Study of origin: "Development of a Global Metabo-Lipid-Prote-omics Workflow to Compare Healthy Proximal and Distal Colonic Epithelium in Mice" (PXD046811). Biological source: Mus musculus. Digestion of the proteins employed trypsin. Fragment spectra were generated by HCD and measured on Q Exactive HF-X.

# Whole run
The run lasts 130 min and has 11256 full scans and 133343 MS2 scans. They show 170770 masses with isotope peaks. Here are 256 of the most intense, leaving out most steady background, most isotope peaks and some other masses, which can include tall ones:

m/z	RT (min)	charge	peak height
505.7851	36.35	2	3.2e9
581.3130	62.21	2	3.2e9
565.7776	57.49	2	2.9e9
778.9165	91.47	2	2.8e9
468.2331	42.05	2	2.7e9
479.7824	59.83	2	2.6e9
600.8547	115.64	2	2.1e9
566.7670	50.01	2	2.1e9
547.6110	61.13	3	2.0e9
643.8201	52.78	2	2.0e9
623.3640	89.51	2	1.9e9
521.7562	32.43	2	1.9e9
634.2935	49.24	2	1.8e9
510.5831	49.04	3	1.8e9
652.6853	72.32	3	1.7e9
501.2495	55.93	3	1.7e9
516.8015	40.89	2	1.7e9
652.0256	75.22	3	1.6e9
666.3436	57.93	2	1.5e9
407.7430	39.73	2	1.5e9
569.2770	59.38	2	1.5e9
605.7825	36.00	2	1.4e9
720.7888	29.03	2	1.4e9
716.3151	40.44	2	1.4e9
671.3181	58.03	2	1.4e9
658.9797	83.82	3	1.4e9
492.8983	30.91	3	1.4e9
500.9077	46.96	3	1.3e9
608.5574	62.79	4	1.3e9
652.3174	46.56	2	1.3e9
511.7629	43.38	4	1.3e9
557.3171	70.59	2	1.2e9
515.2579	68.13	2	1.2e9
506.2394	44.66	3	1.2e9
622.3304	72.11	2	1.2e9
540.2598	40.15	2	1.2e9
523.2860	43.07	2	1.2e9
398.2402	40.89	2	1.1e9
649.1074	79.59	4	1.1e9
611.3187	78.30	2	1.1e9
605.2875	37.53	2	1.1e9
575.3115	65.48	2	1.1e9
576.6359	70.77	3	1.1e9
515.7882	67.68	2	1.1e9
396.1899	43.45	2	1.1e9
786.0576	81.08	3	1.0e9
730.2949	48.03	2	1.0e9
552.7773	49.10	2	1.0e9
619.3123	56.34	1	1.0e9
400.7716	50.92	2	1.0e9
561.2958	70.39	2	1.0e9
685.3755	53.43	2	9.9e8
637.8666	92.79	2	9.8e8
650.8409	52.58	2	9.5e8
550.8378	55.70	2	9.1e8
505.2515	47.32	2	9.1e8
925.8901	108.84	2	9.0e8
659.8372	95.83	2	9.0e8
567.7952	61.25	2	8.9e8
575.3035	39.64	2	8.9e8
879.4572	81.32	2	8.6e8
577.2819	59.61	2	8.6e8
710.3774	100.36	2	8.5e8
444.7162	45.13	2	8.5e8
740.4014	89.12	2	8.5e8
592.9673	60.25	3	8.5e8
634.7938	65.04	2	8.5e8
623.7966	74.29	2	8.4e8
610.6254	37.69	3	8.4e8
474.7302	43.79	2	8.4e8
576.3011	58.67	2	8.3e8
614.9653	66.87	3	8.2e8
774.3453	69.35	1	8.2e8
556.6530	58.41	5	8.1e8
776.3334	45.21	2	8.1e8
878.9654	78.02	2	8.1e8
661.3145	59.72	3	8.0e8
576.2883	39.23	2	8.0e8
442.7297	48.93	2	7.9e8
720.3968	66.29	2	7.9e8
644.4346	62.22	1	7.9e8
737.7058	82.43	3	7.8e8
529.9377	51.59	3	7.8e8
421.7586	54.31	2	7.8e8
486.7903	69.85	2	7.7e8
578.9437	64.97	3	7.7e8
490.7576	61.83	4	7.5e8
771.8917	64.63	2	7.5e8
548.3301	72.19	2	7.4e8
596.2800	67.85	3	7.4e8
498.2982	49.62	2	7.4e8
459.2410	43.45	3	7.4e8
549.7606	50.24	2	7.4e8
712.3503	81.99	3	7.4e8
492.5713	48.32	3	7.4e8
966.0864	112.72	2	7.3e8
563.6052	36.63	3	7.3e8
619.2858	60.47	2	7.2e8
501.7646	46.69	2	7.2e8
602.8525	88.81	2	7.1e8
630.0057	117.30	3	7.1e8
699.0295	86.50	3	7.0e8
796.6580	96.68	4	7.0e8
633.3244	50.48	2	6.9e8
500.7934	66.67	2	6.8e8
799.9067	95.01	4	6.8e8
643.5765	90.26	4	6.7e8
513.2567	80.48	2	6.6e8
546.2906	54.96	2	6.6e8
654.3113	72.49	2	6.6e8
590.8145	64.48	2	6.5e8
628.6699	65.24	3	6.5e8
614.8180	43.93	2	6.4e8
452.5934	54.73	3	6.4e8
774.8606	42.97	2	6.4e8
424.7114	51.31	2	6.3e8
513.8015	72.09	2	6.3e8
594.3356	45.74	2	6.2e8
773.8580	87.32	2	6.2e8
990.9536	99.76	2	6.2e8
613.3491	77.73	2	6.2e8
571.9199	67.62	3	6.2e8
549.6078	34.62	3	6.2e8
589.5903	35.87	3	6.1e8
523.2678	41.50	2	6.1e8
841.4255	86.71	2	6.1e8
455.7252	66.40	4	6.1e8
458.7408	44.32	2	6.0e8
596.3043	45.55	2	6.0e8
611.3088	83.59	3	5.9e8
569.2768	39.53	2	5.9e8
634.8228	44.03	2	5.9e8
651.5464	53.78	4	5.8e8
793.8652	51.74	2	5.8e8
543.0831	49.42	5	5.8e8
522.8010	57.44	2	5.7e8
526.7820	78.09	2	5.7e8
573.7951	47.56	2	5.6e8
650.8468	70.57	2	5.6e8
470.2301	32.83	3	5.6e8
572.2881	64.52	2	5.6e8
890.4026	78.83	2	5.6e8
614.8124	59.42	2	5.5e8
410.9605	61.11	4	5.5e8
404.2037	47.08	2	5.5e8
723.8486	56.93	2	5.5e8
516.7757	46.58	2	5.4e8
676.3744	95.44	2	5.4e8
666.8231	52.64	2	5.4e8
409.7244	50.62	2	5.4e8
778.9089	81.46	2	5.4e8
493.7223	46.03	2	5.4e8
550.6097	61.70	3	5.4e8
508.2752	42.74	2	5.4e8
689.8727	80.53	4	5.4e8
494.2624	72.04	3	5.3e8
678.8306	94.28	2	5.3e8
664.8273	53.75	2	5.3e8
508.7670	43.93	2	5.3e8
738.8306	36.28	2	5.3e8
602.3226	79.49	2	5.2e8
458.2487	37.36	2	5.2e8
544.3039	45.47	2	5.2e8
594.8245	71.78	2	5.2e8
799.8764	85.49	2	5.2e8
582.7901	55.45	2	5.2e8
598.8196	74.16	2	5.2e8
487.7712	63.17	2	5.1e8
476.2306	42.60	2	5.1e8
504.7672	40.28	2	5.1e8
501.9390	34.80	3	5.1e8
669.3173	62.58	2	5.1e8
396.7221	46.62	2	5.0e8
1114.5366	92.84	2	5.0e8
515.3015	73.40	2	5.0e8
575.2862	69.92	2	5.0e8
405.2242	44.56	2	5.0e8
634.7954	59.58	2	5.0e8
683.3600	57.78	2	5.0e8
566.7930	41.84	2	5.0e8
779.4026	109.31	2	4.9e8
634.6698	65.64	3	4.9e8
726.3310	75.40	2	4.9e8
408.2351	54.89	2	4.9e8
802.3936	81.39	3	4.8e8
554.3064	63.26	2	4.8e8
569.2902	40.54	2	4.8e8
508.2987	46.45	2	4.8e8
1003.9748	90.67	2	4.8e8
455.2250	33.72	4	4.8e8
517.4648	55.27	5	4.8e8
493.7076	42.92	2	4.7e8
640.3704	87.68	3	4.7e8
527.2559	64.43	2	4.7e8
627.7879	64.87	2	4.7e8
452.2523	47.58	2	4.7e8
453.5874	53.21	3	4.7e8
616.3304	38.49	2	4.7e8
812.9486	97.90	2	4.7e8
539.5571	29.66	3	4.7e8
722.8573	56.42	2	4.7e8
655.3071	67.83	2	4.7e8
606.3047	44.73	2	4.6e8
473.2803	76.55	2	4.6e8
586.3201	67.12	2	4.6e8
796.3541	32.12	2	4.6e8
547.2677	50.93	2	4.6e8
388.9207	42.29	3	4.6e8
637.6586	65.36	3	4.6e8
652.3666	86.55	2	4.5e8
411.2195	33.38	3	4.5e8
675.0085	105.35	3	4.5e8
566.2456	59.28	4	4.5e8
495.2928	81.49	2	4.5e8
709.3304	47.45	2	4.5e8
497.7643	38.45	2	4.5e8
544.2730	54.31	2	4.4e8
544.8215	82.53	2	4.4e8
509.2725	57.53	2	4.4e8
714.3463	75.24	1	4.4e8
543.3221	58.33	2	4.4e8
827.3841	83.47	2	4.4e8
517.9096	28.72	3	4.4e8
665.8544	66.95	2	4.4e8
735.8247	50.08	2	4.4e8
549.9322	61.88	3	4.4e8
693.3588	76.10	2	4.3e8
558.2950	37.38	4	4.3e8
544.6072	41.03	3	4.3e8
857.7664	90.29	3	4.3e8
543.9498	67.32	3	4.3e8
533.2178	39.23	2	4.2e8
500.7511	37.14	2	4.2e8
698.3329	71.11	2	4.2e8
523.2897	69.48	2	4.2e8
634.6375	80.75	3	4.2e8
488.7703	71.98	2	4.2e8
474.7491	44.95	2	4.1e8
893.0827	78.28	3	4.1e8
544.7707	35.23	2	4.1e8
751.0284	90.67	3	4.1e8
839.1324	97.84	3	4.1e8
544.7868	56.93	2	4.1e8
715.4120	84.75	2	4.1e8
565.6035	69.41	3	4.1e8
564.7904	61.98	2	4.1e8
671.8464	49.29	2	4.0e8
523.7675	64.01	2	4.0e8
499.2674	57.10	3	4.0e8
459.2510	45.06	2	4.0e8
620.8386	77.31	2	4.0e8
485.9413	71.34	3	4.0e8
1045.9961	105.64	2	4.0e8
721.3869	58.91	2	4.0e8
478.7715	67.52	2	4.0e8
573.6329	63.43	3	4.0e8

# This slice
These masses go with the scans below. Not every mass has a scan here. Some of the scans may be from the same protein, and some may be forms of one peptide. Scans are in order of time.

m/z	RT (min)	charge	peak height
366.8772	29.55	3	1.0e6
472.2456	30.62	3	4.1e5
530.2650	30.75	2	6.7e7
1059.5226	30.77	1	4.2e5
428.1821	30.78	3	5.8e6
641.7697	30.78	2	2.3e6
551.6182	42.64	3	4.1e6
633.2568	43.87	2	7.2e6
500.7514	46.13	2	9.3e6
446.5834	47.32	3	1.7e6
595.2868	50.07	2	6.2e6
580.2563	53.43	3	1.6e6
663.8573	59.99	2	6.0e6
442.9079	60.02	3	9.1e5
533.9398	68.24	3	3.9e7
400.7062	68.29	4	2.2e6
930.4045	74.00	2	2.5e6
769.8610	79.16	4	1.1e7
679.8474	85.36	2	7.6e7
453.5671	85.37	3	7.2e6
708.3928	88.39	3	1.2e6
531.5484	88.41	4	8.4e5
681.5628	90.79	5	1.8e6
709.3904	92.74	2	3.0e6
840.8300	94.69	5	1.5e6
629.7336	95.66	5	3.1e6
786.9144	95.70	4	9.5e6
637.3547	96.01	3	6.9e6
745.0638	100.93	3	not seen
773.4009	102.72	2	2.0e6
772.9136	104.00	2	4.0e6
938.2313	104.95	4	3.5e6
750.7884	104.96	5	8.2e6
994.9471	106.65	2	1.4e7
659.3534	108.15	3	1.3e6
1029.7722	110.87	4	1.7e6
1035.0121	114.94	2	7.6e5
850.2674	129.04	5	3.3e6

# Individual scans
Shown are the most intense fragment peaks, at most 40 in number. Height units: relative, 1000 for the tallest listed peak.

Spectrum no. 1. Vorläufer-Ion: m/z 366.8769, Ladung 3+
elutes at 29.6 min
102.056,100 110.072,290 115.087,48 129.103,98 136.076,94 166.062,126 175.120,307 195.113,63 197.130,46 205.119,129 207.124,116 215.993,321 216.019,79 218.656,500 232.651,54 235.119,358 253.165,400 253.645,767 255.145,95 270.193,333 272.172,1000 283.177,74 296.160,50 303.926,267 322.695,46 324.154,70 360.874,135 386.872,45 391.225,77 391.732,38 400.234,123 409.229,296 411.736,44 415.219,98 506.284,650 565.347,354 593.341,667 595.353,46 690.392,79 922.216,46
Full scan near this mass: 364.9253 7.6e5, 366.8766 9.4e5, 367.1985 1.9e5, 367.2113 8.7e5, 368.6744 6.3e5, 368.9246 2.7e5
Assigned peaks:
- 175.120: y1 +R
- 272.172: y2 +P
- 409.229: y3 +H
- 205.119: y3²⁺
- 506.284: y4 +P
- 253.645: y4²⁺
- 415.219: y7²⁺ +PPE
- 270.193: b2 +LR
- 232.651: b4²⁺ +PP
- 593.341: b5 +E
- 690.392: b6 +P
- 255.145: y2-NH3
- 253.165: b2-NH3
- 565.347: a5
- 360.874: parent-H2O³⁺
- 195.113: int(PP)
- 207.124: int(PH-CO)
- 235.119: int(PH)
- 324.154: int(PPE)
- 102.056: imm(E)
- 110.072: imm(H)
Peptide candidates: {"LRPPEPHPR": "confident"}

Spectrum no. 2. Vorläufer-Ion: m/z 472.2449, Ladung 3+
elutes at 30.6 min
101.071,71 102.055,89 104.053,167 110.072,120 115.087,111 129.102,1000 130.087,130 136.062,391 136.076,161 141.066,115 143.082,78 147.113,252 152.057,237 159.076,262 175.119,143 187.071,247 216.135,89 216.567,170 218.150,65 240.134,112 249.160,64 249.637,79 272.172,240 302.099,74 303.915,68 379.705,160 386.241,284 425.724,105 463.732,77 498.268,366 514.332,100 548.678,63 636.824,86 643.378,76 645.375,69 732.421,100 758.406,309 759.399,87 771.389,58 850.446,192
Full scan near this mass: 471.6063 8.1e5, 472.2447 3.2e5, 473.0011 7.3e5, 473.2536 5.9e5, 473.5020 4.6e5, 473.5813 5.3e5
Assigned peaks:
- 175.119: y1 +R
- 272.172: y2 +P
- 498.268: y4 +PE
- 249.637: y4²⁺
- 636.824: y11²⁺
- 143.082: b2 +AA
- 771.389: b8-H2O
- 115.087: a2
- 101.071: imm(Q)
- 102.055: imm(E)
Peptide candidates: {"AAGRFQGTQPEPR": "fairly confident"}

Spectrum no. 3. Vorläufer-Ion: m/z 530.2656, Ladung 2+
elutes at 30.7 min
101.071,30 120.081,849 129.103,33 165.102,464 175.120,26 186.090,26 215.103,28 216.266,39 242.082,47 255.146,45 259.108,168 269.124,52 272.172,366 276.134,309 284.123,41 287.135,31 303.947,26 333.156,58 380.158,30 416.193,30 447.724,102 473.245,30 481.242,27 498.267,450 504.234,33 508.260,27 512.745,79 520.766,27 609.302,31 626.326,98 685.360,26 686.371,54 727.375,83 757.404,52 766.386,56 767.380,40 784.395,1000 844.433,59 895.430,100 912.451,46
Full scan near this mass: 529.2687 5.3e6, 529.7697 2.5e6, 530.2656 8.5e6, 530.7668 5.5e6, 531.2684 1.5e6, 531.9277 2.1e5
Compared with scan 2, the neutral mass is about 355.20 Da lighter. The peaks in common include scan 2's y1, y2 and y4.
Assigned peaks:
- 175.120: y1 +R
- 272.172: y2 +P
- 498.267: y4 +PE
- 626.326: y5 +Q
- 727.375: y6 +T
- 784.395: y7 +G
- 912.451: y8 +Q
- 276.134: b2 +FQ
- 333.156: b3 +G
- 255.146: y2-NH3
- 481.242: y4-NH3
- 609.302: y5-NH3
- 766.386: y7-H2O
- 895.430: y8-NH3
- 447.724: y8-H2O²⁺
- 259.108: b2-NH3
- 416.193: b4-H2O
- 269.124: int(QGT-H2O)
- 287.135: int(QGT)
- 101.071: imm(Q)
- 120.081: imm(F)
Peptide candidates: {"FQGTQPEPR": "confident"}

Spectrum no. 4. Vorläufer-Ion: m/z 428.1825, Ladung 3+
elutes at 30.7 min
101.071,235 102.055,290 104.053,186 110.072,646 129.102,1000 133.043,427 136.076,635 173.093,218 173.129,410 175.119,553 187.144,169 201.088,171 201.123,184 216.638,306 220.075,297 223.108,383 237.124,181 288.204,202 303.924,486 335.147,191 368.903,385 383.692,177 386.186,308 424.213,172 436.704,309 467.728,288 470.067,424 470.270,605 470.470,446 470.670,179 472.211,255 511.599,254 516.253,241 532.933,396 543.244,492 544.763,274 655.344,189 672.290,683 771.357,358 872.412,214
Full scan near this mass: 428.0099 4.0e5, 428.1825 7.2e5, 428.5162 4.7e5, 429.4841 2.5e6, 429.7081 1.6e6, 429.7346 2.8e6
Assigned peaks:
- 175.119: y1 +R
- 335.147: y2 +C(cam)
- 472.211: y3 +H
- 543.244: y4 +A
- 672.290: y5 +E
- 771.357: y6 +V
- 386.186: y6²⁺
- 872.412: y7 +T
- 436.704: y7²⁺
- 133.043: a1
- 220.075: a2
- 102.055: imm(E)
- 110.072: imm(H)
- 136.076: imm(Y)
Peptide candidates: {"C(cam)SYTVEAHC(cam)R": "confident"}

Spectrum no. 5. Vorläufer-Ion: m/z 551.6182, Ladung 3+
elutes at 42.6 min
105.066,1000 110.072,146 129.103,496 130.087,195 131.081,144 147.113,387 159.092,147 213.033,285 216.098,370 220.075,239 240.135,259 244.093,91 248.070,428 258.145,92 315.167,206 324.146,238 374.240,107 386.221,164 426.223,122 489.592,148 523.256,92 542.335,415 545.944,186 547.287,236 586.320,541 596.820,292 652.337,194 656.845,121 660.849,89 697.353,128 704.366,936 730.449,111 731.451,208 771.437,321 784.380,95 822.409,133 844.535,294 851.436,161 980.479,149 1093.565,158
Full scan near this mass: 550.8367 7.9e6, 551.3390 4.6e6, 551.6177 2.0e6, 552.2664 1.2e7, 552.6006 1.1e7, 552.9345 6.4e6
Assigned peaks:
- 147.113: y1 +K
- 771.437: y6
- 386.221: y6²⁺
- 489.592: y12³⁺
- 324.146: b2 +WH
- 129.103: y1-H2O
- 130.087: y1-NH3
- 258.145: y2-H2O
- 656.845: y11-NH3²⁺
- 545.944: parent-NH3³⁺
- 110.072: imm(H)
- 159.092: imm(W)
Peptide candidates: {"WHQVETTPLREEK": "fairly confident"}
Further peaks fit a co-eluting peptide: SC(cam)SQVLEHQPDNIK [z=3] - b2 248.070, y3 374.240, y5 586.320, y7 851.436, y8 980.479, y9 1093.565

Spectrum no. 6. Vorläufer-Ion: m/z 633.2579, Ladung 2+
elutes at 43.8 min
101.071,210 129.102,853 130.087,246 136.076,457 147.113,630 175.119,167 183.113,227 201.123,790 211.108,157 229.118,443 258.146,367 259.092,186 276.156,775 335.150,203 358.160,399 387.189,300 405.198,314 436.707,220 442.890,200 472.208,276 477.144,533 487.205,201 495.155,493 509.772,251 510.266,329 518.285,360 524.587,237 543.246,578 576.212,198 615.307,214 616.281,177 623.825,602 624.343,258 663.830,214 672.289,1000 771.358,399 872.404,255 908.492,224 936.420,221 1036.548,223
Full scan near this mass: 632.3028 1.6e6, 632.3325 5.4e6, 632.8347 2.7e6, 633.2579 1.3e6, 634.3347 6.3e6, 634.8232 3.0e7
Compared with scan 4, this peptide measures about 17.02 Da lighter. Shared peaks include that scan's y1, y2, y3, y4, y5, y6, y7 and y7²⁺.
Assigned peaks:
- 175.119: y1 +R
- 335.150: y2 +C(cam)
- 472.208: y3 +H
- 543.246: y4 +A
- 672.289: y5 +E
- 771.358: y6 +V
- 872.404: y7 +T
- 436.707: y7²⁺
- 495.155: b4
- 477.144: b4-H2O
- 576.212: b5-H2O
- 136.076: imm(Y)
Peptide candidates: {"C(pyrocam)SYTVEAHC(cam)R": "leaning"}

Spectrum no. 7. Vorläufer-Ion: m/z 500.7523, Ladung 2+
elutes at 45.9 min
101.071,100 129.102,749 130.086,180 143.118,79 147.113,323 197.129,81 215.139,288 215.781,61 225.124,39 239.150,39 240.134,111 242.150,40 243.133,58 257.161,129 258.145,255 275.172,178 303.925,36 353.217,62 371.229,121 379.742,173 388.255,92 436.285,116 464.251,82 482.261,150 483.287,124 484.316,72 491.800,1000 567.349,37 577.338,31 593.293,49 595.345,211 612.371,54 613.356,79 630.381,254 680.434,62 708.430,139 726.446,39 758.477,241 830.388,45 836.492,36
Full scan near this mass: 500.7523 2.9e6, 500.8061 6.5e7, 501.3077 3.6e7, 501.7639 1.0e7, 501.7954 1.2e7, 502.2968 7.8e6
Assigned peaks:
- 147.113: y1 +K
- 830.388: y8
- 129.102: y1-H2O
- 130.086: y1-NH3
- 143.118: a2
- 258.145: a3
Peptide candidates: {"GIDEGPDGLK": "tentative"}

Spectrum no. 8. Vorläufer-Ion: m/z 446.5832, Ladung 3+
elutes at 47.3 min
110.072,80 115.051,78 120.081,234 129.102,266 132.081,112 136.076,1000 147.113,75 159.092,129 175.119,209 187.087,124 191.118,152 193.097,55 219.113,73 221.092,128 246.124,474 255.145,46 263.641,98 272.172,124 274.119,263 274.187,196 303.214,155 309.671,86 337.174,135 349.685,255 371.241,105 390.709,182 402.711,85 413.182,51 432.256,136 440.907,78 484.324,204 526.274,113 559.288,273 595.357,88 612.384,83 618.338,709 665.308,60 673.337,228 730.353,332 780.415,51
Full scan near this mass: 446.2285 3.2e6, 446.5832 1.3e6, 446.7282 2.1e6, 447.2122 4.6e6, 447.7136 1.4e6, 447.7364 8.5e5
Assigned peaks:
- 175.119: y1 +R
- 272.172: y2 +P
- 371.241: y3 +V
- 484.324: y4 +I
- 612.384: y5 +Q
- 255.145: y2-NH3
- 595.357: y5-NH3
- 440.907: parent-NH3³⁺
- 136.076: imm(Y)
Peptide candidates: {"RKDYYQIVPR": "confident"}

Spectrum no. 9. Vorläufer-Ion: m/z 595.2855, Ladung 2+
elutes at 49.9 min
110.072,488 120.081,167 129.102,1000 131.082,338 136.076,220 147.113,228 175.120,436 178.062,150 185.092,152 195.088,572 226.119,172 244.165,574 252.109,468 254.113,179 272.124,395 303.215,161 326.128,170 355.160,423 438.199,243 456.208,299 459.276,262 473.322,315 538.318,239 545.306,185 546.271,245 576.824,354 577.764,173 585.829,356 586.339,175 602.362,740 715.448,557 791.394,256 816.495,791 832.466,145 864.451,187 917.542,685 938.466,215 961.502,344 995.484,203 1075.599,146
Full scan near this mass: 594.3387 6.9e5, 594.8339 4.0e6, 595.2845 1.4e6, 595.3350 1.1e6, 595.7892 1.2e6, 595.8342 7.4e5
Assigned peaks:
- 147.113: y1 +K
- 244.165: y2 +P
- 791.394: y7
- 938.466: y8 +F
- 252.109: b3 +GGH
- 129.102: y1-H2O
- 110.072: imm(H)
- 120.081: imm(F)
Peptide candidates: {"GGHFAAFEEPK": "tentative", "GHGFAAFEEPK": "tentative"}
Two adjacent residues could be the other way round.

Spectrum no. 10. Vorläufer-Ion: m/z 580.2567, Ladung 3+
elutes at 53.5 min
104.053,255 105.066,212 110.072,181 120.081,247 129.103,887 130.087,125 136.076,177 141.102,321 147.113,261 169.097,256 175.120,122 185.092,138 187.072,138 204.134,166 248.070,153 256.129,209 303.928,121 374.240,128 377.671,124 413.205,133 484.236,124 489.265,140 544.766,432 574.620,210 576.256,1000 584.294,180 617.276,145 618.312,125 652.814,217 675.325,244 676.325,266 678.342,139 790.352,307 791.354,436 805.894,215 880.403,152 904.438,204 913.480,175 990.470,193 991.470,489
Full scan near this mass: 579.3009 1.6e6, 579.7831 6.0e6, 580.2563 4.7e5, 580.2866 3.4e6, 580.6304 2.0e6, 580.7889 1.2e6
Assigned peaks:
- 147.113: y1 +K
- 617.276: y4 +FYC(cam)
- 377.671: y5²⁺ +H
- 652.814: y10²⁺
- 129.103: y1-H2O
- 130.087: y1-NH3
- 104.053: imm(M)
- 110.072: imm(H)
- 120.081: imm(F)
- 136.076: imm(Y)
Peptide candidates: {"N(deam)GMMHGDKIHFYC(cam)K": "fairly confident"}

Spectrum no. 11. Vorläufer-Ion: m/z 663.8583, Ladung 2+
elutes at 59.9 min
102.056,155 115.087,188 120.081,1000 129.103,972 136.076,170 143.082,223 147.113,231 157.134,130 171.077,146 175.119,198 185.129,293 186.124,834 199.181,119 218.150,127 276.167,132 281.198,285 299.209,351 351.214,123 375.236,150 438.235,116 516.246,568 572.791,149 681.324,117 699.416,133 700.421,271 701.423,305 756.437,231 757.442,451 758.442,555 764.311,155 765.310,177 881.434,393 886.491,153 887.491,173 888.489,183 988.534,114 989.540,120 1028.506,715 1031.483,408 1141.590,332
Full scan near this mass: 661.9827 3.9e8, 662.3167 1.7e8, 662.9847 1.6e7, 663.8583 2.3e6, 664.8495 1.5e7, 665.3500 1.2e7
Assigned peaks:
- 147.113: y1 +K
- 218.150: y2 +A
- 438.235: y4 +GY
- 681.324: y6 +NE
- 881.434: y8 +SL
- 1028.506: y9 +F
- 1141.590: y10 +I
- 186.124: b2 +GK
- 299.209: b3 +I
- 129.103: y1-H2O
- 281.198: b3-H2O
- 102.056: imm(E)
- 120.081: imm(F)
- 136.076: imm(Y)
Peptide candidates: {"GKIFSLNEGYAK": "confident"}

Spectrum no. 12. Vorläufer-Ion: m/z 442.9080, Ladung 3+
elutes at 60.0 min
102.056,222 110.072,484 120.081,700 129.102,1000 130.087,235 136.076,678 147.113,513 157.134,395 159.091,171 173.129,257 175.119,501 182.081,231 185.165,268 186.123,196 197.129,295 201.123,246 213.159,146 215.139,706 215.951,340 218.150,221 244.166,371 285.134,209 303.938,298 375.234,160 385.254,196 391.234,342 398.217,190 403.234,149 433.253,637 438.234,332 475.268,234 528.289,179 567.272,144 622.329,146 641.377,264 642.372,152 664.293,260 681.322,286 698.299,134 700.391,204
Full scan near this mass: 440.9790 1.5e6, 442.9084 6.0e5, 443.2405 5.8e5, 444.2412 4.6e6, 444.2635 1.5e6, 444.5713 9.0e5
The same neutral mass as scan 11, in a different charge state and at about the same time. Shared peaks include that scan's b2, y1, y2, y4 and y6.
Assigned peaks:
- 147.113: y1 +K
- 218.150: y2 +A
- 438.234: y4 +GY
- 567.272: y5 +E
- 681.322: y6 +N
- 186.123: b2 +GK
- 129.102: y1-H2O
- 130.087: y1-NH3
- 201.123: y2-NH3
- 664.293: y6-NH3
- 102.056: imm(E)
- 120.081: imm(F)
- 136.076: imm(Y)
Peptide candidates: {"GKIFSLNEGYAK": "confident"}

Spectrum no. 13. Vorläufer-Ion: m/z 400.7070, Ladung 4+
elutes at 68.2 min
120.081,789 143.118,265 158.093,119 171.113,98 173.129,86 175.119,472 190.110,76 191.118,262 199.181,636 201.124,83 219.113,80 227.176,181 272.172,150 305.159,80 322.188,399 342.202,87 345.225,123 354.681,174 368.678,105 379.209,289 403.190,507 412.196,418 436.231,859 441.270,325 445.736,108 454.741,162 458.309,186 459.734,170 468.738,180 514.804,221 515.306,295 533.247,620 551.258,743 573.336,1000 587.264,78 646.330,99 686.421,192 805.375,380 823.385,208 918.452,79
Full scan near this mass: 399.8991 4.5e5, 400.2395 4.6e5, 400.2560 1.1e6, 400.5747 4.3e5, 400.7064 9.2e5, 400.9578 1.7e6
Assigned peaks:
- 175.119: y1 +R
- 322.188: y2 +F
- 379.209: y3 +G
- 190.110: y3²⁺
- 436.231: y4 +G
- 551.258: y5 +D
- 219.113: b2 +AF
- 368.678: b7²⁺
- 823.385: b8 +S
- 412.196: b8²⁺
- 468.738: b9²⁺ +L
- 158.093: y1-NH3
- 305.159: y2-NH3
- 533.247: y5-H2O
- 646.330: y6-H2O
- 805.375: b8-H2O
- 403.190: b8-H2O²⁺
- 918.452: b9-H2O
- 459.734: b9-H2O²⁺
- 191.118: a2
- 173.129: int(SL-CO)
- 199.181: int(LL-CO)
- 201.124: int(SL)
- 227.176: int(LL)
- 342.202: int(LLD)
- 120.081: imm(F)
Peptide candidates: {"AFGHHSVSLLDGGFR": "confident"}

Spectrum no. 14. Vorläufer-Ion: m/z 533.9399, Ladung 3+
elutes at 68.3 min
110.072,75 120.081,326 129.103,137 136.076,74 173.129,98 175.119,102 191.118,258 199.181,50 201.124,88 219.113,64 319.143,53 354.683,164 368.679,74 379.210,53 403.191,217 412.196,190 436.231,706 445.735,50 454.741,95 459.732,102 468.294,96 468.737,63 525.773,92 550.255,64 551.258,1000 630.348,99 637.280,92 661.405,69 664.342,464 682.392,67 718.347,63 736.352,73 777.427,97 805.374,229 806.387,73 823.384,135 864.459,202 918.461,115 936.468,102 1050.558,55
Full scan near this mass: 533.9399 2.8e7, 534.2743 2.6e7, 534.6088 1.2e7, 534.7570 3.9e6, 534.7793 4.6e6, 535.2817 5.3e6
Same neutral mass as scan 13, in a different charge state and at about the same time. Recurring here: scan 13's b7²⁺, b8, b8²⁺, b9²⁺, y1, y3, y4 and y5.
Assigned peaks:
- 175.119: y1 +R
- 379.210: y3 +GF
- 436.231: y4 +G
- 551.258: y5 +D
- 664.342: y6 +L
- 777.427: y7 +L
- 864.459: y8 +S
- 1050.558: y10 +SV
- 219.113: b2 +AF
- 550.255: b5 +GHH
- 637.280: b6 +S
- 319.143: b6²⁺
- 736.352: b7 +V
- 368.679: b7²⁺
- 823.384: b8 +S
- 412.196: b8²⁺
- 936.468: b9 +L
- 468.737: b9²⁺
- 718.347: b7-H2O
- 805.374: b8-H2O
- 403.191: b8-H2O²⁺
- 918.461: b9-H2O
- 459.732: b9-H2O²⁺
- 191.118: a2
- 173.129: int(SL-CO)
- 201.124: int(SL)
- 110.072: imm(H)
- 120.081: imm(F)
Peptide candidates: {"AFGHHSVSLLDGGFR": "confident"}

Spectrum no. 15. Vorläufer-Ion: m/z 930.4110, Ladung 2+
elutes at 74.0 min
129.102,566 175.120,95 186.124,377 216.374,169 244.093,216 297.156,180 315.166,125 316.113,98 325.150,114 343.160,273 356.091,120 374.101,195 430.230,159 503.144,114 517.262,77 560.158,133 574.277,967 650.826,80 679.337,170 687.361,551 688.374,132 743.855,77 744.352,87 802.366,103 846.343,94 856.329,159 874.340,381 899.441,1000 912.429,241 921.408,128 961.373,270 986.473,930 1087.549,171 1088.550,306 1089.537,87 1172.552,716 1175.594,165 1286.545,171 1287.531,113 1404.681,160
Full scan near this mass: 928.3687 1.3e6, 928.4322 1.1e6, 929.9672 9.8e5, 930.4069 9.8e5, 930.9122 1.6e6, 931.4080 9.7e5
Assigned peaks:
- 175.120: y1 +R
- 574.277: y5
- 687.361: y6 +I
- 899.441: y8 +PD
- 986.473: y9 +S
- 1172.552: y10 +W
- 650.826: y11²⁺ +K
- 679.337: y12²⁺ +G
- 743.855: y13²⁺ +E
- 374.101: b3 +C(pyrocam)TE
- 503.144: b4 +E
- 874.340: b7 +GKW
- 961.373: b8 +S
- 1286.545: b11 +PDI
- 356.091: b3-H2O
- 856.329: b7-H2O
- 846.343: a7
- 921.408: parent-H2O²⁺
- 186.124: int(GK)
- 297.156: int(EGK-H2O)
- 315.166: int(EGK)
- 316.113: int(EEG)
- 744.352: y13²⁺ isotope
Peptide candidates: {"C(pyrocam)TEEGKWSPDIPAC(cam)AR": "leaning"}

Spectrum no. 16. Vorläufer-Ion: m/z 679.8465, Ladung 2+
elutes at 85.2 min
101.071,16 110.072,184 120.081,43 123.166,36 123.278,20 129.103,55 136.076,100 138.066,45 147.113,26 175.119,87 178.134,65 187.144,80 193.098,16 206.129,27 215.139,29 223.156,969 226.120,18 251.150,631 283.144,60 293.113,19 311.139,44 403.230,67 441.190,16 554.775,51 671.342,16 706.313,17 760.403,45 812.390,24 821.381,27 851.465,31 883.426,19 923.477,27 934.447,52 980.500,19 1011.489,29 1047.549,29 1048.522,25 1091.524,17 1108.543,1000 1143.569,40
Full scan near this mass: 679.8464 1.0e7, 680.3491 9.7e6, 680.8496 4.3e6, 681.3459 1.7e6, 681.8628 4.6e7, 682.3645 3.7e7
Assigned peaks:
- 175.119: y1 +R
- 403.230: y3 +ID
- 812.390: y6 +FFD
- 883.426: y7 +A
- 1011.489: y9 +GA
- 1108.543: y10 +P
- 554.775: y10²⁺
- 251.150: b2 +HI
- 1091.524: y10-NH3
- 223.156: a2
- 226.120: int(PGA)
- 110.072: imm(H)
- 120.081: imm(F)
Peptide candidates: {"HIPGAAFFDIDR": "confident"}

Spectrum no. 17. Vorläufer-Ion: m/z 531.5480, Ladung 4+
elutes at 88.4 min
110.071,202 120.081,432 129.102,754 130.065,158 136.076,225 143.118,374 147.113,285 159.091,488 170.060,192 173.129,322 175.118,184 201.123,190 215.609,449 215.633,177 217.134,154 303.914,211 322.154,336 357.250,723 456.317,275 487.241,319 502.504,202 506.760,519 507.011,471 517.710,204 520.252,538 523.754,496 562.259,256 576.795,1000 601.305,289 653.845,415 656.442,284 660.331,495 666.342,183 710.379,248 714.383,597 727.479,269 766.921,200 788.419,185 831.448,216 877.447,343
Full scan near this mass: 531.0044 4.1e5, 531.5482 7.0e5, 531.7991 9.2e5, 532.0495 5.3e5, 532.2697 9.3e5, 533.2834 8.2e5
Assigned peaks:
- 147.113: y1 +K
- 357.250: y3 +PL
- 456.317: y4 +V
- 656.442: y6 +TV
- 727.479: y7 +A
- 487.241: b4
- 520.252: b9²⁺
- 576.795: b10²⁺ +L
- 129.102: y1-H2O
- 666.342: int(PKPDDL)
- 120.081: imm(F)
Peptide candidates: {"GRIC(cam)PKPDDLPFATVVPLK": "fairly confident"}

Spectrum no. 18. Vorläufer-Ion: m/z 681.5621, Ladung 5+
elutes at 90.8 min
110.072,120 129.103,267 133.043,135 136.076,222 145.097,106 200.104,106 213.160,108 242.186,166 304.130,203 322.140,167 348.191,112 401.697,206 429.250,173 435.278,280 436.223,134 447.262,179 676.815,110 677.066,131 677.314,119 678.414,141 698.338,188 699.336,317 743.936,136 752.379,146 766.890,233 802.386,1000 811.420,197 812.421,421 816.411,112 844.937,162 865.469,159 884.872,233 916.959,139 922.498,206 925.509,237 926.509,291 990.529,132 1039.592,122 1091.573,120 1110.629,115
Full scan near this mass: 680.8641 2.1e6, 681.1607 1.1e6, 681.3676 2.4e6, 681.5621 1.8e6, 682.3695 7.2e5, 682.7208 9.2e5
Assigned peaks:
- 752.379: y7
- 865.469: y8 +L
- 766.890: y14²⁺
- 816.411: y15²⁺ +V
- 844.937: y16²⁺ +G
- 916.959: y18²⁺ +GS
- 1091.573: y31³⁺
- 129.103: y1-H2O
- 926.509: b18-H2O²⁺
- 110.072: imm(H)
- 133.043: imm(C(cam))
Peptide candidates: {"EKKVDLSKPLVATC(cam)GSGVTAC(cam)HVVLGAFLC(cam)GK via the M+2 peak": "tentative"}

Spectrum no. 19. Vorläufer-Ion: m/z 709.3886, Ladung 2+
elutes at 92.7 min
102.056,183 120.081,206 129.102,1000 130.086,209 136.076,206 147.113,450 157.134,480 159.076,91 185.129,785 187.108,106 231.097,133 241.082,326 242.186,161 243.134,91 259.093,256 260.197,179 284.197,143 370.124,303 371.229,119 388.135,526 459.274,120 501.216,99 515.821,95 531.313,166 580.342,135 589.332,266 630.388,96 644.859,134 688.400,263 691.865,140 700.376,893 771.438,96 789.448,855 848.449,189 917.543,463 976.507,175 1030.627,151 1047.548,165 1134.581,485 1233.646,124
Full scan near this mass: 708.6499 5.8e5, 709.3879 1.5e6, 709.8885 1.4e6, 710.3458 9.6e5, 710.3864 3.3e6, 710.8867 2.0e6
Assigned peaks:
- 147.113: y1 +K
- 260.197: y2 +L
- 531.313: y5 +AEA
- 630.388: y6 +V
- 848.449: y7 +W(diox)
- 976.507: y8 +Q
- 1047.548: y9 +A
- 1134.581: y10 +S
- 1233.646: y11 +V
- 185.129: b2 +AL
- 284.197: b3 +V
- 371.229: b4 +S
- 129.102: y1-H2O
- 130.086: y1-NH3
- 242.186: y2-H2O
- 157.134: a2
- 700.376: parent-H2O²⁺
- 159.076: int(SA)
- 187.108: int(VS)
- 102.056: imm(E)
Peptide candidates: {"ALVSAQW(diox)VAEALK": "fairly confident"}

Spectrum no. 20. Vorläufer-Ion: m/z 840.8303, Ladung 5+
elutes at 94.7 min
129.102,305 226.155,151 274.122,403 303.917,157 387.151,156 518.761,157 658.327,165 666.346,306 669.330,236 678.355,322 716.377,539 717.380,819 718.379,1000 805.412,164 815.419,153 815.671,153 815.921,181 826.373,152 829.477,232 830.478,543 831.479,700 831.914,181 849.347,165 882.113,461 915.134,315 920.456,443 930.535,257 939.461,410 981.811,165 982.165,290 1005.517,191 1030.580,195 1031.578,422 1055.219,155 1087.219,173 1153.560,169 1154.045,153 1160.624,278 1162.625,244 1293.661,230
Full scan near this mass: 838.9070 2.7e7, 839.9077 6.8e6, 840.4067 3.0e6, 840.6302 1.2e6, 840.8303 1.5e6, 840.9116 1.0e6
Assigned peaks:
- 678.355: y6
- 658.327: y11²⁺
- 920.456: y16²⁺
- 882.113: y23³⁺
- 915.134: y24³⁺ +V
- 1005.517: y27³⁺ +ATV
- 274.122: b2 +IC(cam)
- 826.373: b7
- 939.461: b8 +L
- 518.761: b9²⁺ +P
- 669.330: b12-H2O²⁺
- 666.346: int(PKPDDL)
Peptide candidates: {"IC(cam)PKPDDLPFATVVPLKTSYDPGEQIVYSC(cam)KPGYVSR via the M+3 peak": "fairly confident"}

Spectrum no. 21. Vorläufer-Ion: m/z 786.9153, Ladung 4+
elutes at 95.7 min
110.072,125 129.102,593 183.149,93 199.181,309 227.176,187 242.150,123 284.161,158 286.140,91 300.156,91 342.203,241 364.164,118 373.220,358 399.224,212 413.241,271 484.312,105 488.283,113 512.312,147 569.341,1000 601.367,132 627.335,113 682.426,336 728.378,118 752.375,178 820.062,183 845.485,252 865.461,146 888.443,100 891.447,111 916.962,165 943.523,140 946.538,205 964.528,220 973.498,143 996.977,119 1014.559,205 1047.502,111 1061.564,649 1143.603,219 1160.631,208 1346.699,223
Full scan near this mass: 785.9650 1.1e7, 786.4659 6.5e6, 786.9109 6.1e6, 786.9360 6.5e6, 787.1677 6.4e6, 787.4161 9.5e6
Assigned peaks:
- 364.164: y3 +C(cam)GK
- 752.375: y7
- 865.461: y8 +L
- 964.528: y9 +V
- 888.443: y17²⁺
- 916.962: y18²⁺ +G
- 996.977: y19²⁺ +C(cam)
- 1047.502: y20²⁺ +T
- 129.102: y1-H2O
- 110.072: imm(H)
Peptide candidates: {"KVDLSKPLVATC(cam)GSGVTAC(cam)HVVLGAFLC(cam)GK": "fairly confident"}
Further peaks fit a co-eluting peptide: LLDAVDTYIPVPTR [z=2] - b2 227.176, b3 342.203, y3 373.220, b4 413.241, y5 569.341, b6 627.335, y6 682.426, b7 728.378, y7 845.485, b8 891.447, y8 946.538, y9 1061.564, y10 1160.631, y12 1346.699

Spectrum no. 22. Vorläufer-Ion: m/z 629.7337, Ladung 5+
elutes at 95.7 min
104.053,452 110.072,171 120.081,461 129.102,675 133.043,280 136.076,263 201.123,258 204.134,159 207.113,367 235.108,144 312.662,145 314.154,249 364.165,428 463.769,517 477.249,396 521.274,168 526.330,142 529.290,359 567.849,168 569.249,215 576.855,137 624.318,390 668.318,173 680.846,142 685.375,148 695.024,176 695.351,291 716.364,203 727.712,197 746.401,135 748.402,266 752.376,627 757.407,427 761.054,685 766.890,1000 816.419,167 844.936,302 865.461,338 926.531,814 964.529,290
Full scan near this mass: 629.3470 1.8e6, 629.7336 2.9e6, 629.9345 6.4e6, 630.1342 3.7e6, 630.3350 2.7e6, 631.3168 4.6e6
The same neutral mass as scan 21, in a different charge state and at about the same time. Shared peaks include that scan's y3, y7, y8 and y9.
Assigned peaks:
- 204.134: y2 +GK
- 364.165: y3 +C(cam)
- 477.249: y4 +L
- 624.318: y5 +F
- 312.662: y5²⁺
- 695.351: y6 +A
- 752.376: y7 +G
- 865.461: y8 +L
- 964.529: y9 +V
- 680.846: y12²⁺ +C(cam)HV
- 716.364: y13²⁺ +A
- 766.890: y14²⁺ +T
- 816.419: y15²⁺ +V
- 844.936: y16²⁺ +G
- 526.330: b10²⁺
- 576.855: b11²⁺ +T
- 685.375: b13²⁺ +C(cam)G
- 757.407: b15²⁺ +SG
- 727.712: b21³⁺
- 129.102: y1-H2O
- 567.849: b11-H2O²⁺
- 748.402: b15-H2O²⁺
- 201.123: int(LS)
- 110.072: imm(H)
- 120.081: imm(F)
- 133.043: imm(C(cam))
Peptide candidates: {"KVDLSKPLVATC(cam)GSGVTAC(cam)HVVLGAFLC(cam)GK": "confident"}

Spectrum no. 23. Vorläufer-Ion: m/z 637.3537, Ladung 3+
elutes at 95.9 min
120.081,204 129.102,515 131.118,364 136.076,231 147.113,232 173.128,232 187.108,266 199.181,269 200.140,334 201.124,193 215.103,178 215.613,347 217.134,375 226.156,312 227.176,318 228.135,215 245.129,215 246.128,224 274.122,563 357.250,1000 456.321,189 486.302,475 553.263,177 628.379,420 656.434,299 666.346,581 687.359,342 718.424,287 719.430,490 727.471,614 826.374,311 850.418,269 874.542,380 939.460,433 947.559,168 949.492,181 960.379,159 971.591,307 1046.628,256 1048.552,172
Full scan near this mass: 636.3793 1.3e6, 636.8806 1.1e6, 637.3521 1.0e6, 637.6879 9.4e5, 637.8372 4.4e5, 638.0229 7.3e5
Against scan 17, the neutral mass is about 213.12 Da lighter. Recurring here: that scan's y1, y3, y4, y6 and y7. Shifted by that mass: that scan's b4 to 274.122 (b2 here).
Assigned peaks:
- 147.113: y1 +K
- 357.250: y3 +PL
- 456.321: y4 +V
- 656.434: y6 +TV
- 727.471: y7 +A
- 874.542: y8 +F
- 971.591: y9 +P
- 486.302: y9²⁺
- 274.122: b2 +IC(cam)
- 826.374: b7
- 939.460: b8 +L
- 129.102: y1-H2O
- 246.128: a2
- 553.263: int(PKPDD)
- 666.346: int(PKPDDL)
- 120.081: imm(F)
Peptide candidates: {"IC(cam)PKPDDLPFATVVPLK": "confident"}
Further peaks fit a co-eluting peptide: LLVVYPWTQR [z=2] - b2 227.176, y5 687.359, y6 850.418, y7 949.492, y8 1048.552

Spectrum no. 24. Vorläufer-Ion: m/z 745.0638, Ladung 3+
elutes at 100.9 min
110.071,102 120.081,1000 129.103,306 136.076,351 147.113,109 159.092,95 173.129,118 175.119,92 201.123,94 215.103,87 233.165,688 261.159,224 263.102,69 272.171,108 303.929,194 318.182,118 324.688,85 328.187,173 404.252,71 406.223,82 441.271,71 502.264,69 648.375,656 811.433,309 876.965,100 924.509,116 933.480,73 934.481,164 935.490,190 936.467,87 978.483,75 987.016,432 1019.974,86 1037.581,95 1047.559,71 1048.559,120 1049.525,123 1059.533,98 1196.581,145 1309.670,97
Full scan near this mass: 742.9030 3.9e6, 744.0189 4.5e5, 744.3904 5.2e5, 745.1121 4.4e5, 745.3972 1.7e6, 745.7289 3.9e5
Assigned peaks:
- 147.113: y1 +K
- 404.252: y3 +KE
- 648.375: y5 +PF
- 324.688: y5²⁺
- 811.433: y6 +Y
- 406.223: y6²⁺
- 924.509: y7 +L
- 876.965: y14²⁺
- 987.016: y16²⁺ +GY
- 261.159: b2 +FL
- 318.182: b3 +G
- 1196.581: b10
- 1309.670: b11 +L
- 129.103: y1-H2O
- 1049.525: b9-H2O
- 233.165: a2
- 502.264: int(PFKE)
- 120.081: imm(F)
- 136.076: imm(Y)
Peptide candidates: {"FLGYTEKDLELLYPFKEK": "confident"}

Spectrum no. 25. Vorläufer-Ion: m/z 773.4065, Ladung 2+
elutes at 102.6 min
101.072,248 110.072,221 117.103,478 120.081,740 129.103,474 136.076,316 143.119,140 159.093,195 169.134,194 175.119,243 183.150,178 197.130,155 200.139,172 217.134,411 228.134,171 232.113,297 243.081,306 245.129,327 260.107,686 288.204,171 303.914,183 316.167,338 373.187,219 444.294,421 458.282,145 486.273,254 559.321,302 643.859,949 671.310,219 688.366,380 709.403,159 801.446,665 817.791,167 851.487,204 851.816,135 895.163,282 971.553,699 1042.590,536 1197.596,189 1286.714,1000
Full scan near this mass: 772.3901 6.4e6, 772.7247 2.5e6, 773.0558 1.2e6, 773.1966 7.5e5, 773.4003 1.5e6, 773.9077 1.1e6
Assigned peaks:
- 175.119: y1 +R
- 444.294: y4 +GIV
- 559.321: y5 +N(deam)
- 688.366: y6 +E
- 801.446: y7 +L
- 971.553: y9 +GI
- 1042.590: y10 +A
- 1286.714: y12 +PF
- 643.859: y12²⁺
- 260.107: b2 +VC(cam)
- 232.113: a2
- 217.134: int(PF-CO)
- 245.129: int(PF)
- 316.167: int(PFA)
- 373.187: int(PFAG)
- 486.273: int(PFAGI)
- 120.081: imm(F)
Peptide candidates: {"VC(cam)PFAGILEN(deam)GIVR": "confident"}

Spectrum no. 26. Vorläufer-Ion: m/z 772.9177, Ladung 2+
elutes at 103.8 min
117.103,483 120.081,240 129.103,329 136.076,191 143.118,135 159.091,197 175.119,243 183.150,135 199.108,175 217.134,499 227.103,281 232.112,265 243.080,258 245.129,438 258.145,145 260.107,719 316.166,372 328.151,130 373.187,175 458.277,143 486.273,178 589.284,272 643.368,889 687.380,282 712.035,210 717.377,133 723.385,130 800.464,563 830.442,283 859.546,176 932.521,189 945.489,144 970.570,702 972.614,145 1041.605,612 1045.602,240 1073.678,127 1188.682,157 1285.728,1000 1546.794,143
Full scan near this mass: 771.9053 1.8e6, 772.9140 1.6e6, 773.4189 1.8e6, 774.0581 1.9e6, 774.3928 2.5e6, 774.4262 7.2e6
Against scan 25, the neutral mass is about 0.98 Da lighter. Recurring here: that scan's b2 and y1. Moved by the same mass: scan 25's y6 to 687.380, y7 to 800.464, y9 to 970.570, y10 to 1041.605, y12 to 1285.728.
Assigned peaks:
- 175.119: y1 +R
- 687.380: y6
- 800.464: y7 +L
- 970.570: y9 +GI
- 1041.605: y10 +A
- 1188.682: y11 +F
- 1285.728: y12 +P
- 643.368: y12²⁺
- 723.385: y13²⁺ +C(cam)
- 260.107: b2 +VC(cam)
- 232.112: a2
- 217.134: int(PF-CO)
- 245.129: int(PF)
- 316.166: int(PFA)
- 373.187: int(PFAG)
- 486.273: int(PFAGI)
- 120.081: imm(F)
Peptide candidates: {"VC(cam)PFAGILENGIVR": "confident"}

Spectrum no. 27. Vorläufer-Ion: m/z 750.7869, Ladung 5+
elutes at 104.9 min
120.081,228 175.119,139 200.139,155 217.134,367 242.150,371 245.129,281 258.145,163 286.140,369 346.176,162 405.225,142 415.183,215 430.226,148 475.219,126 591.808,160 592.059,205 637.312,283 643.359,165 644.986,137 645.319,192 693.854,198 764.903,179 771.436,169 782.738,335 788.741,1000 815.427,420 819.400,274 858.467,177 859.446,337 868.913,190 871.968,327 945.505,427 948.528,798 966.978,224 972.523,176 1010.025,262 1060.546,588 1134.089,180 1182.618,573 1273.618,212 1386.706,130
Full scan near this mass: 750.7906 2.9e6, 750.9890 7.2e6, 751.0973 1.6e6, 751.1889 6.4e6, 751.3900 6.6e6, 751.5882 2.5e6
Assigned peaks:
- 175.119: y1 +R
- 771.436: y6
- 858.467: y7 +S
- 643.359: y11²⁺
- 764.903: y13²⁺ +NE
- 815.427: y14²⁺ +T
- 871.968: y15²⁺ +L
- 945.505: y16²⁺ +F
- 1010.025: y17²⁺ +E
- 1060.546: y18²⁺ +T
- 1134.089: y19²⁺ +F
- 1182.618: y20²⁺ +P
- 788.741: y20³⁺
- 286.140: b3 +DGI
- 415.183: b4 +E
- 819.400: b8
- 1273.618: b13
- 637.312: b13²⁺
- 1386.706: b14 +I
- 693.854: b14²⁺
- 200.139: y3-NH3²⁺
- 258.145: a3
- 217.134: int(PF-CO)
- 245.129: int(PF)
- 346.176: int(PFT)
- 405.225: int(PGHI)
- 475.219: int(PFTE)
- 120.081: imm(F)
Peptide candidates: {"DGIEPGHIPGSVNIPFTEFLTNEGLEKSPEEIKR": "fairly confident"}

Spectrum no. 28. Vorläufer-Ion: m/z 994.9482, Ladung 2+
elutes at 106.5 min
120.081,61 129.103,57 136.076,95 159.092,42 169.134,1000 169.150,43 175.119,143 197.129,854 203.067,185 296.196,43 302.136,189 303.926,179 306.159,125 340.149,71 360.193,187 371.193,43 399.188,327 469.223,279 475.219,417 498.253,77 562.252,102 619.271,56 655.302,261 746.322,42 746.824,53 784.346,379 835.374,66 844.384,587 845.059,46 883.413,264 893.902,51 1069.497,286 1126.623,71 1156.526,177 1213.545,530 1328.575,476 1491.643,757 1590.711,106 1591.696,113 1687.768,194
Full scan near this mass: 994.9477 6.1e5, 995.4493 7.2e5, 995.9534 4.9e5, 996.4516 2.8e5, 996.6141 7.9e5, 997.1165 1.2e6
Assigned peaks:
- 175.119: y1 +R
- 306.159: y2 +M
- 469.223: y3 +Y
- 655.302: y4 +W
- 784.346: y5 +E
- 883.413: y6 +V
- 1069.497: y7 +W
- 1156.526: y8 +S
- 1213.545: y9 +G
- 1328.575: y10 +D
- 1491.643: y11 +Y
- 746.322: y11²⁺
- 1590.711: y12 +V
- 1687.768: y13 +P
- 844.384: y13²⁺
- 203.067: b2 +SD
- 302.136: b3 +V
- 399.188: b4 +P
- 498.253: b5 +V
- 835.374: y13-H2O²⁺
- 371.193: a4
- 169.134: int(VP-CO)
- 197.129: int(VP)
- 296.196: int(VPV)
- 360.193: int(PVY)
- 475.219: int(PVYD)
- 619.271: int(PVYDGS)
- 136.076: imm(Y)
- 159.092: imm(W)
- 746.824: y11²⁺ isotope
Peptide candidates: {"SDVPVYDGSWVEWYMR": "confident"}

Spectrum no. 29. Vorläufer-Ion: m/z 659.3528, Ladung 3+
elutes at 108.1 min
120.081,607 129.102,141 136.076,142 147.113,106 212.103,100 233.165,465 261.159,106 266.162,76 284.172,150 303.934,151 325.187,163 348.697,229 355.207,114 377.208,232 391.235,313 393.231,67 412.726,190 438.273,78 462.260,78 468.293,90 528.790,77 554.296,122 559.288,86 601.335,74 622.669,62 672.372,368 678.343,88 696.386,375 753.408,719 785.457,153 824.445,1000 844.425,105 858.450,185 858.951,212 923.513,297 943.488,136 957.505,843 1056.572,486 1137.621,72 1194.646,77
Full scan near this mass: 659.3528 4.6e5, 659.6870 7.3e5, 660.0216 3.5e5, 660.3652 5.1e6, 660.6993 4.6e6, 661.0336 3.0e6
Against scan 24, this peptide measures about 257.13 Da lighter. Shared peaks include that scan's b2 and y1. Moved by the same mass, divided by the ion's charge: scan 24's y5 to 391.235 (y3 here), y6 to 554.296 (y4 here), y16²⁺ to 858.450 (y14²⁺ here).
Assigned peaks:
- 147.113: y1 +K
- 391.235: y3 +PF
- 554.296: y4 +Y
- 1137.621: y9
- 858.450: y14²⁺
- 261.159: b2 +FL
- 129.102: y1-H2O
- 233.165: a2
- 120.081: imm(F)
- 136.076: imm(Y)
- 858.951: y14²⁺ isotope
Peptide candidates: {"FLGYTEKDLELLYPFK": "fairly confident"}

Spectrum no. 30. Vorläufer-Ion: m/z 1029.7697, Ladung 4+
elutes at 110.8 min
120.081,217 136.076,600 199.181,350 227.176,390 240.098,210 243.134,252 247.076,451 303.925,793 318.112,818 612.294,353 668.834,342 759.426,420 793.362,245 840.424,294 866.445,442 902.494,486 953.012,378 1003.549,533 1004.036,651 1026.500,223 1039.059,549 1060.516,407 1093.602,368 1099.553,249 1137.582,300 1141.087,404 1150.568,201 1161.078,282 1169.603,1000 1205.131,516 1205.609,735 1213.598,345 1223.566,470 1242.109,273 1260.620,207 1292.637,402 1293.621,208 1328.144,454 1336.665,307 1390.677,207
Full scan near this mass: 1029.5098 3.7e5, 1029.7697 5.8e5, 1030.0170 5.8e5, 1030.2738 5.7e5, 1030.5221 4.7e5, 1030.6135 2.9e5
Assigned peaks:
- 866.445: y7
- 1093.602: y9 +VK
- 759.426: y13²⁺
- 902.494: y16²⁺ +GTQ
- 953.012: y17²⁺ +T
- 1003.549: y18²⁺ +T
- 1039.059: y19²⁺ +A
- 1141.087: y21²⁺ +GM(ox)
- 1169.603: y22²⁺ +G
- 1205.131: y23²⁺ +A
- 227.176: b2 +LL
- 793.362: b6
- 1060.516: b9 +PVA
- 1223.566: b10 +Y
- 1336.665: b11 +I
- 1161.078: y22-NH3²⁺
- 1260.620: y24-NH3²⁺
- 199.181: a2
- 243.134: int(IE)
- 136.076: imm(Y)
Peptide candidates: {"LLYEC(cam)NPVAYIIEQAGGM(ox)ATTGTQPVLDVKPESIHQR via the M+1 peak": "fairly confident"}

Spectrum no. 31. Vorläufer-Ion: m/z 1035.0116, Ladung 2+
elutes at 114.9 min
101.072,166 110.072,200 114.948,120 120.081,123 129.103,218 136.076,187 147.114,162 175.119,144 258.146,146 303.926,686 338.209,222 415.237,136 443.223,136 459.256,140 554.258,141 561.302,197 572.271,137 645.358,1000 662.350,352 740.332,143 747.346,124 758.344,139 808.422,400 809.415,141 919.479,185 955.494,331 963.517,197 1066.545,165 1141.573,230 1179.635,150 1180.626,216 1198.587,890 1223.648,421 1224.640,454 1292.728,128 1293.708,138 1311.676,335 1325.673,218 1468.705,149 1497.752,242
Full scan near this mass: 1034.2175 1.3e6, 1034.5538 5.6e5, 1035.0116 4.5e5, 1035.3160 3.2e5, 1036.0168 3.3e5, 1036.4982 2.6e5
Assigned peaks:
- 147.114: y1 +K
- 645.358: y7
- 808.422: y8 +Y
- 955.494: y9 +F
- 1141.573: y10 +W
- 1198.587: y11 +G
- 1311.676: y12 +I
- 1497.752: y13 +W
- 443.223: b5
- 572.271: b6 +E
- 758.344: b7 +W
- 129.103: y1-H2O
- 554.258: b6-H2O
- 740.332: b7-H2O
- 258.146: int(GSI)
- 101.072: imm(Q)
- 120.081: imm(F)
- 136.076: imm(Y)
Peptide candidates: {"SGQGLEWIGWFYPGSGSIK": "confident"}

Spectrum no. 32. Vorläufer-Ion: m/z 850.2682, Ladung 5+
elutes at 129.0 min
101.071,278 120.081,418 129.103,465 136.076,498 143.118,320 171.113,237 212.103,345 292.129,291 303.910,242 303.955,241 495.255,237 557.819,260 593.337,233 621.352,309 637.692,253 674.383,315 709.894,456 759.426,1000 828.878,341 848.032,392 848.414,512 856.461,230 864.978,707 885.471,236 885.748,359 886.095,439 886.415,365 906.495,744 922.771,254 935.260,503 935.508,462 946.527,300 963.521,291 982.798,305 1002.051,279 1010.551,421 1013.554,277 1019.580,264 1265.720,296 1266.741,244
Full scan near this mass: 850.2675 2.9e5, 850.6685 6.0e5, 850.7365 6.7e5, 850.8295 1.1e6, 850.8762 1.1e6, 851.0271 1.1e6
Assigned peaks:
- 906.495: y7
- 1019.580: y8 +I
- 1265.720: y10 +FV
- 946.527: y16²⁺
- 1010.551: y17²⁺ +Q
- 674.383: b12²⁺
- 709.894: b13²⁺ +A
- 759.426: b14²⁺ +V
- 864.978: b16²⁺ +PN
- 129.103: y1-H2O
- 1002.051: y17-NH3²⁺
- 856.461: b16-NH3²⁺
- 143.118: int(VA-CO)
- 171.113: int(VA)
- 212.103: int(PN)
- 101.071: imm(Q)
- 120.081: imm(F)
- 136.076: imm(Y)
Peptide candidates: {"YLPGHKLPENVVAVPNLSEAVQDADLLVFVIPHQFIHK": "tentative"}

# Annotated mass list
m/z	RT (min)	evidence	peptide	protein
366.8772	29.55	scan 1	LRPPEPHPR	Ptprn
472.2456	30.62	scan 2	AAGRFQGTQPEPR	Mpst
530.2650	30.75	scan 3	FQGTQPEPR	Mpst
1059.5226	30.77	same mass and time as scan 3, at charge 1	FQGTQPEPR	Mpst
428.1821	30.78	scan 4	C(cam)SYTVEAHC(cam)R	Apoh
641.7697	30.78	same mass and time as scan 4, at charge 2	C(cam)SYTVEAHC(cam)R	Apoh
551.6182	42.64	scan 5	WHQVETTPLREEK	Mprip
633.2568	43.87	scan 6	C(pyrocam)SYTVEAHC(cam)R (uncertain)	Apoh, if the peptide is right
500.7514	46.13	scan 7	GIDEGPDGLK (uncertain)	Gpd1l, if the peptide is right
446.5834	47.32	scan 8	RKDYYQIVPR	Poglut1
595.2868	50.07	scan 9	GGHFAAFEEPK (only a guess)	Ephx1, if the peptide is right
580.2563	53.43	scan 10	N(deam)GMMHGDKIHFYC(cam)K	Apoh
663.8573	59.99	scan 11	GKIFSLNEGYAK	Fbp2
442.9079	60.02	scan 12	GKIFSLNEGYAK	Fbp2
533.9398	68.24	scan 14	AFGHHSVSLLDGGFR	Mpst
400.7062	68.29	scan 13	AFGHHSVSLLDGGFR	Mpst
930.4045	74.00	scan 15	C(pyrocam)TEEGKWSPDIPAC(cam)AR (uncertain)	Apoh, if the peptide is right
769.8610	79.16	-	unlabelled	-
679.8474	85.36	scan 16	HIPGAAFFDIDR	Mpst
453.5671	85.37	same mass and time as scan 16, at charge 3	HIPGAAFFDIDR	Mpst
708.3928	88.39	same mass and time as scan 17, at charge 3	GRIC(cam)PKPDDLPFATVVPLK	Apoh
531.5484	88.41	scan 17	GRIC(cam)PKPDDLPFATVVPLK	Apoh
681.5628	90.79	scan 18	EKKVDLSKPLVATC(cam)GSGVTAC(cam)HVVLGAFLC(cam)GK via the M+2 peak (uncertain)	Mpst, if the peptide is right
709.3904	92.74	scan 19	ALVSAQW(diox)VAEALK	Mpst
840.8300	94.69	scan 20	IC(cam)PKPDDLPFATVVPLKTSYDPGEQIVYSC(cam)KPGYVSR via the M+3 peak	Apoh
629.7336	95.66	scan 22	KVDLSKPLVATC(cam)GSGVTAC(cam)HVVLGAFLC(cam)GK	Mpst
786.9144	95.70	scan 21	KVDLSKPLVATC(cam)GSGVTAC(cam)HVVLGAFLC(cam)GK	Mpst
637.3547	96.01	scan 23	IC(cam)PKPDDLPFATVVPLK	Apoh
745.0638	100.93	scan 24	FLGYTEKDLELLYPFKEK	Ephx1
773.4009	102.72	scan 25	VC(cam)PFAGILEN(deam)GIVR	Apoh
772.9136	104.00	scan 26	VC(cam)PFAGILENGIVR	Apoh
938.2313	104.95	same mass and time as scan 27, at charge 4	DGIEPGHIPGSVNIPFTEFLTNEGLEKSPEEIKR	Mpst
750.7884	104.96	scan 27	DGIEPGHIPGSVNIPFTEFLTNEGLEKSPEEIKR	Mpst
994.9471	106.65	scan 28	SDVPVYDGSWVEWYMR	Mpst
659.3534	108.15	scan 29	FLGYTEKDLELLYPFK	Ephx1
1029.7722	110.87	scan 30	LLYEC(cam)NPVAYIIEQAGGM(ox)ATTGTQPVLDVKPESIHQR via the M+1 peak	Fbp2
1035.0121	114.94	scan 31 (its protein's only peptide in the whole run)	SGQGLEWIGWFYPGSGSIK	Ighv1-62-2 (rests on one peptide)
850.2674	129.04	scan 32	YLPGHKLPENVVAVPNLSEAVQDADLLVFVIPHQFIHK (uncertain)	Gpd1l, if the peptide is right

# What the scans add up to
- Scans 2, 3, 13, 14, 16, 19, 21, 22, 27 and 28: 8 peptides of 3-mercaptopyruvate sulfurtransferase (Mpst, Q99J99). These scans cover residues 9-21, 53-64, 119-133, 185-231 and 237-282 of its 297 residues. Scan 18 may belong here too.
- Scans 4, 10, 17, 20, 23, 25 and 26: 6 peptides of Beta-2-glycoprotein 1 (Apoh, Q01339). These scans cover residues 20-58, 83-96, 288-301 and 307-316 of its 345 residues. Scans 6 and 15 may belong here too.
- Scans 11, 12 and 30: 2 peptides of Fructose-1,6-bisphosphatase isozyme 2 (Fbp2, P70695). These scans cover residues 207-218 and 278-314 of its 339 residues.
- Scans 24 and 29: 2 peptides of Epoxide hydrolase 1 (Ephx1, Q9D379). These scans cover residues 271-288 of its 455 residues. Scan 9 may belong here too.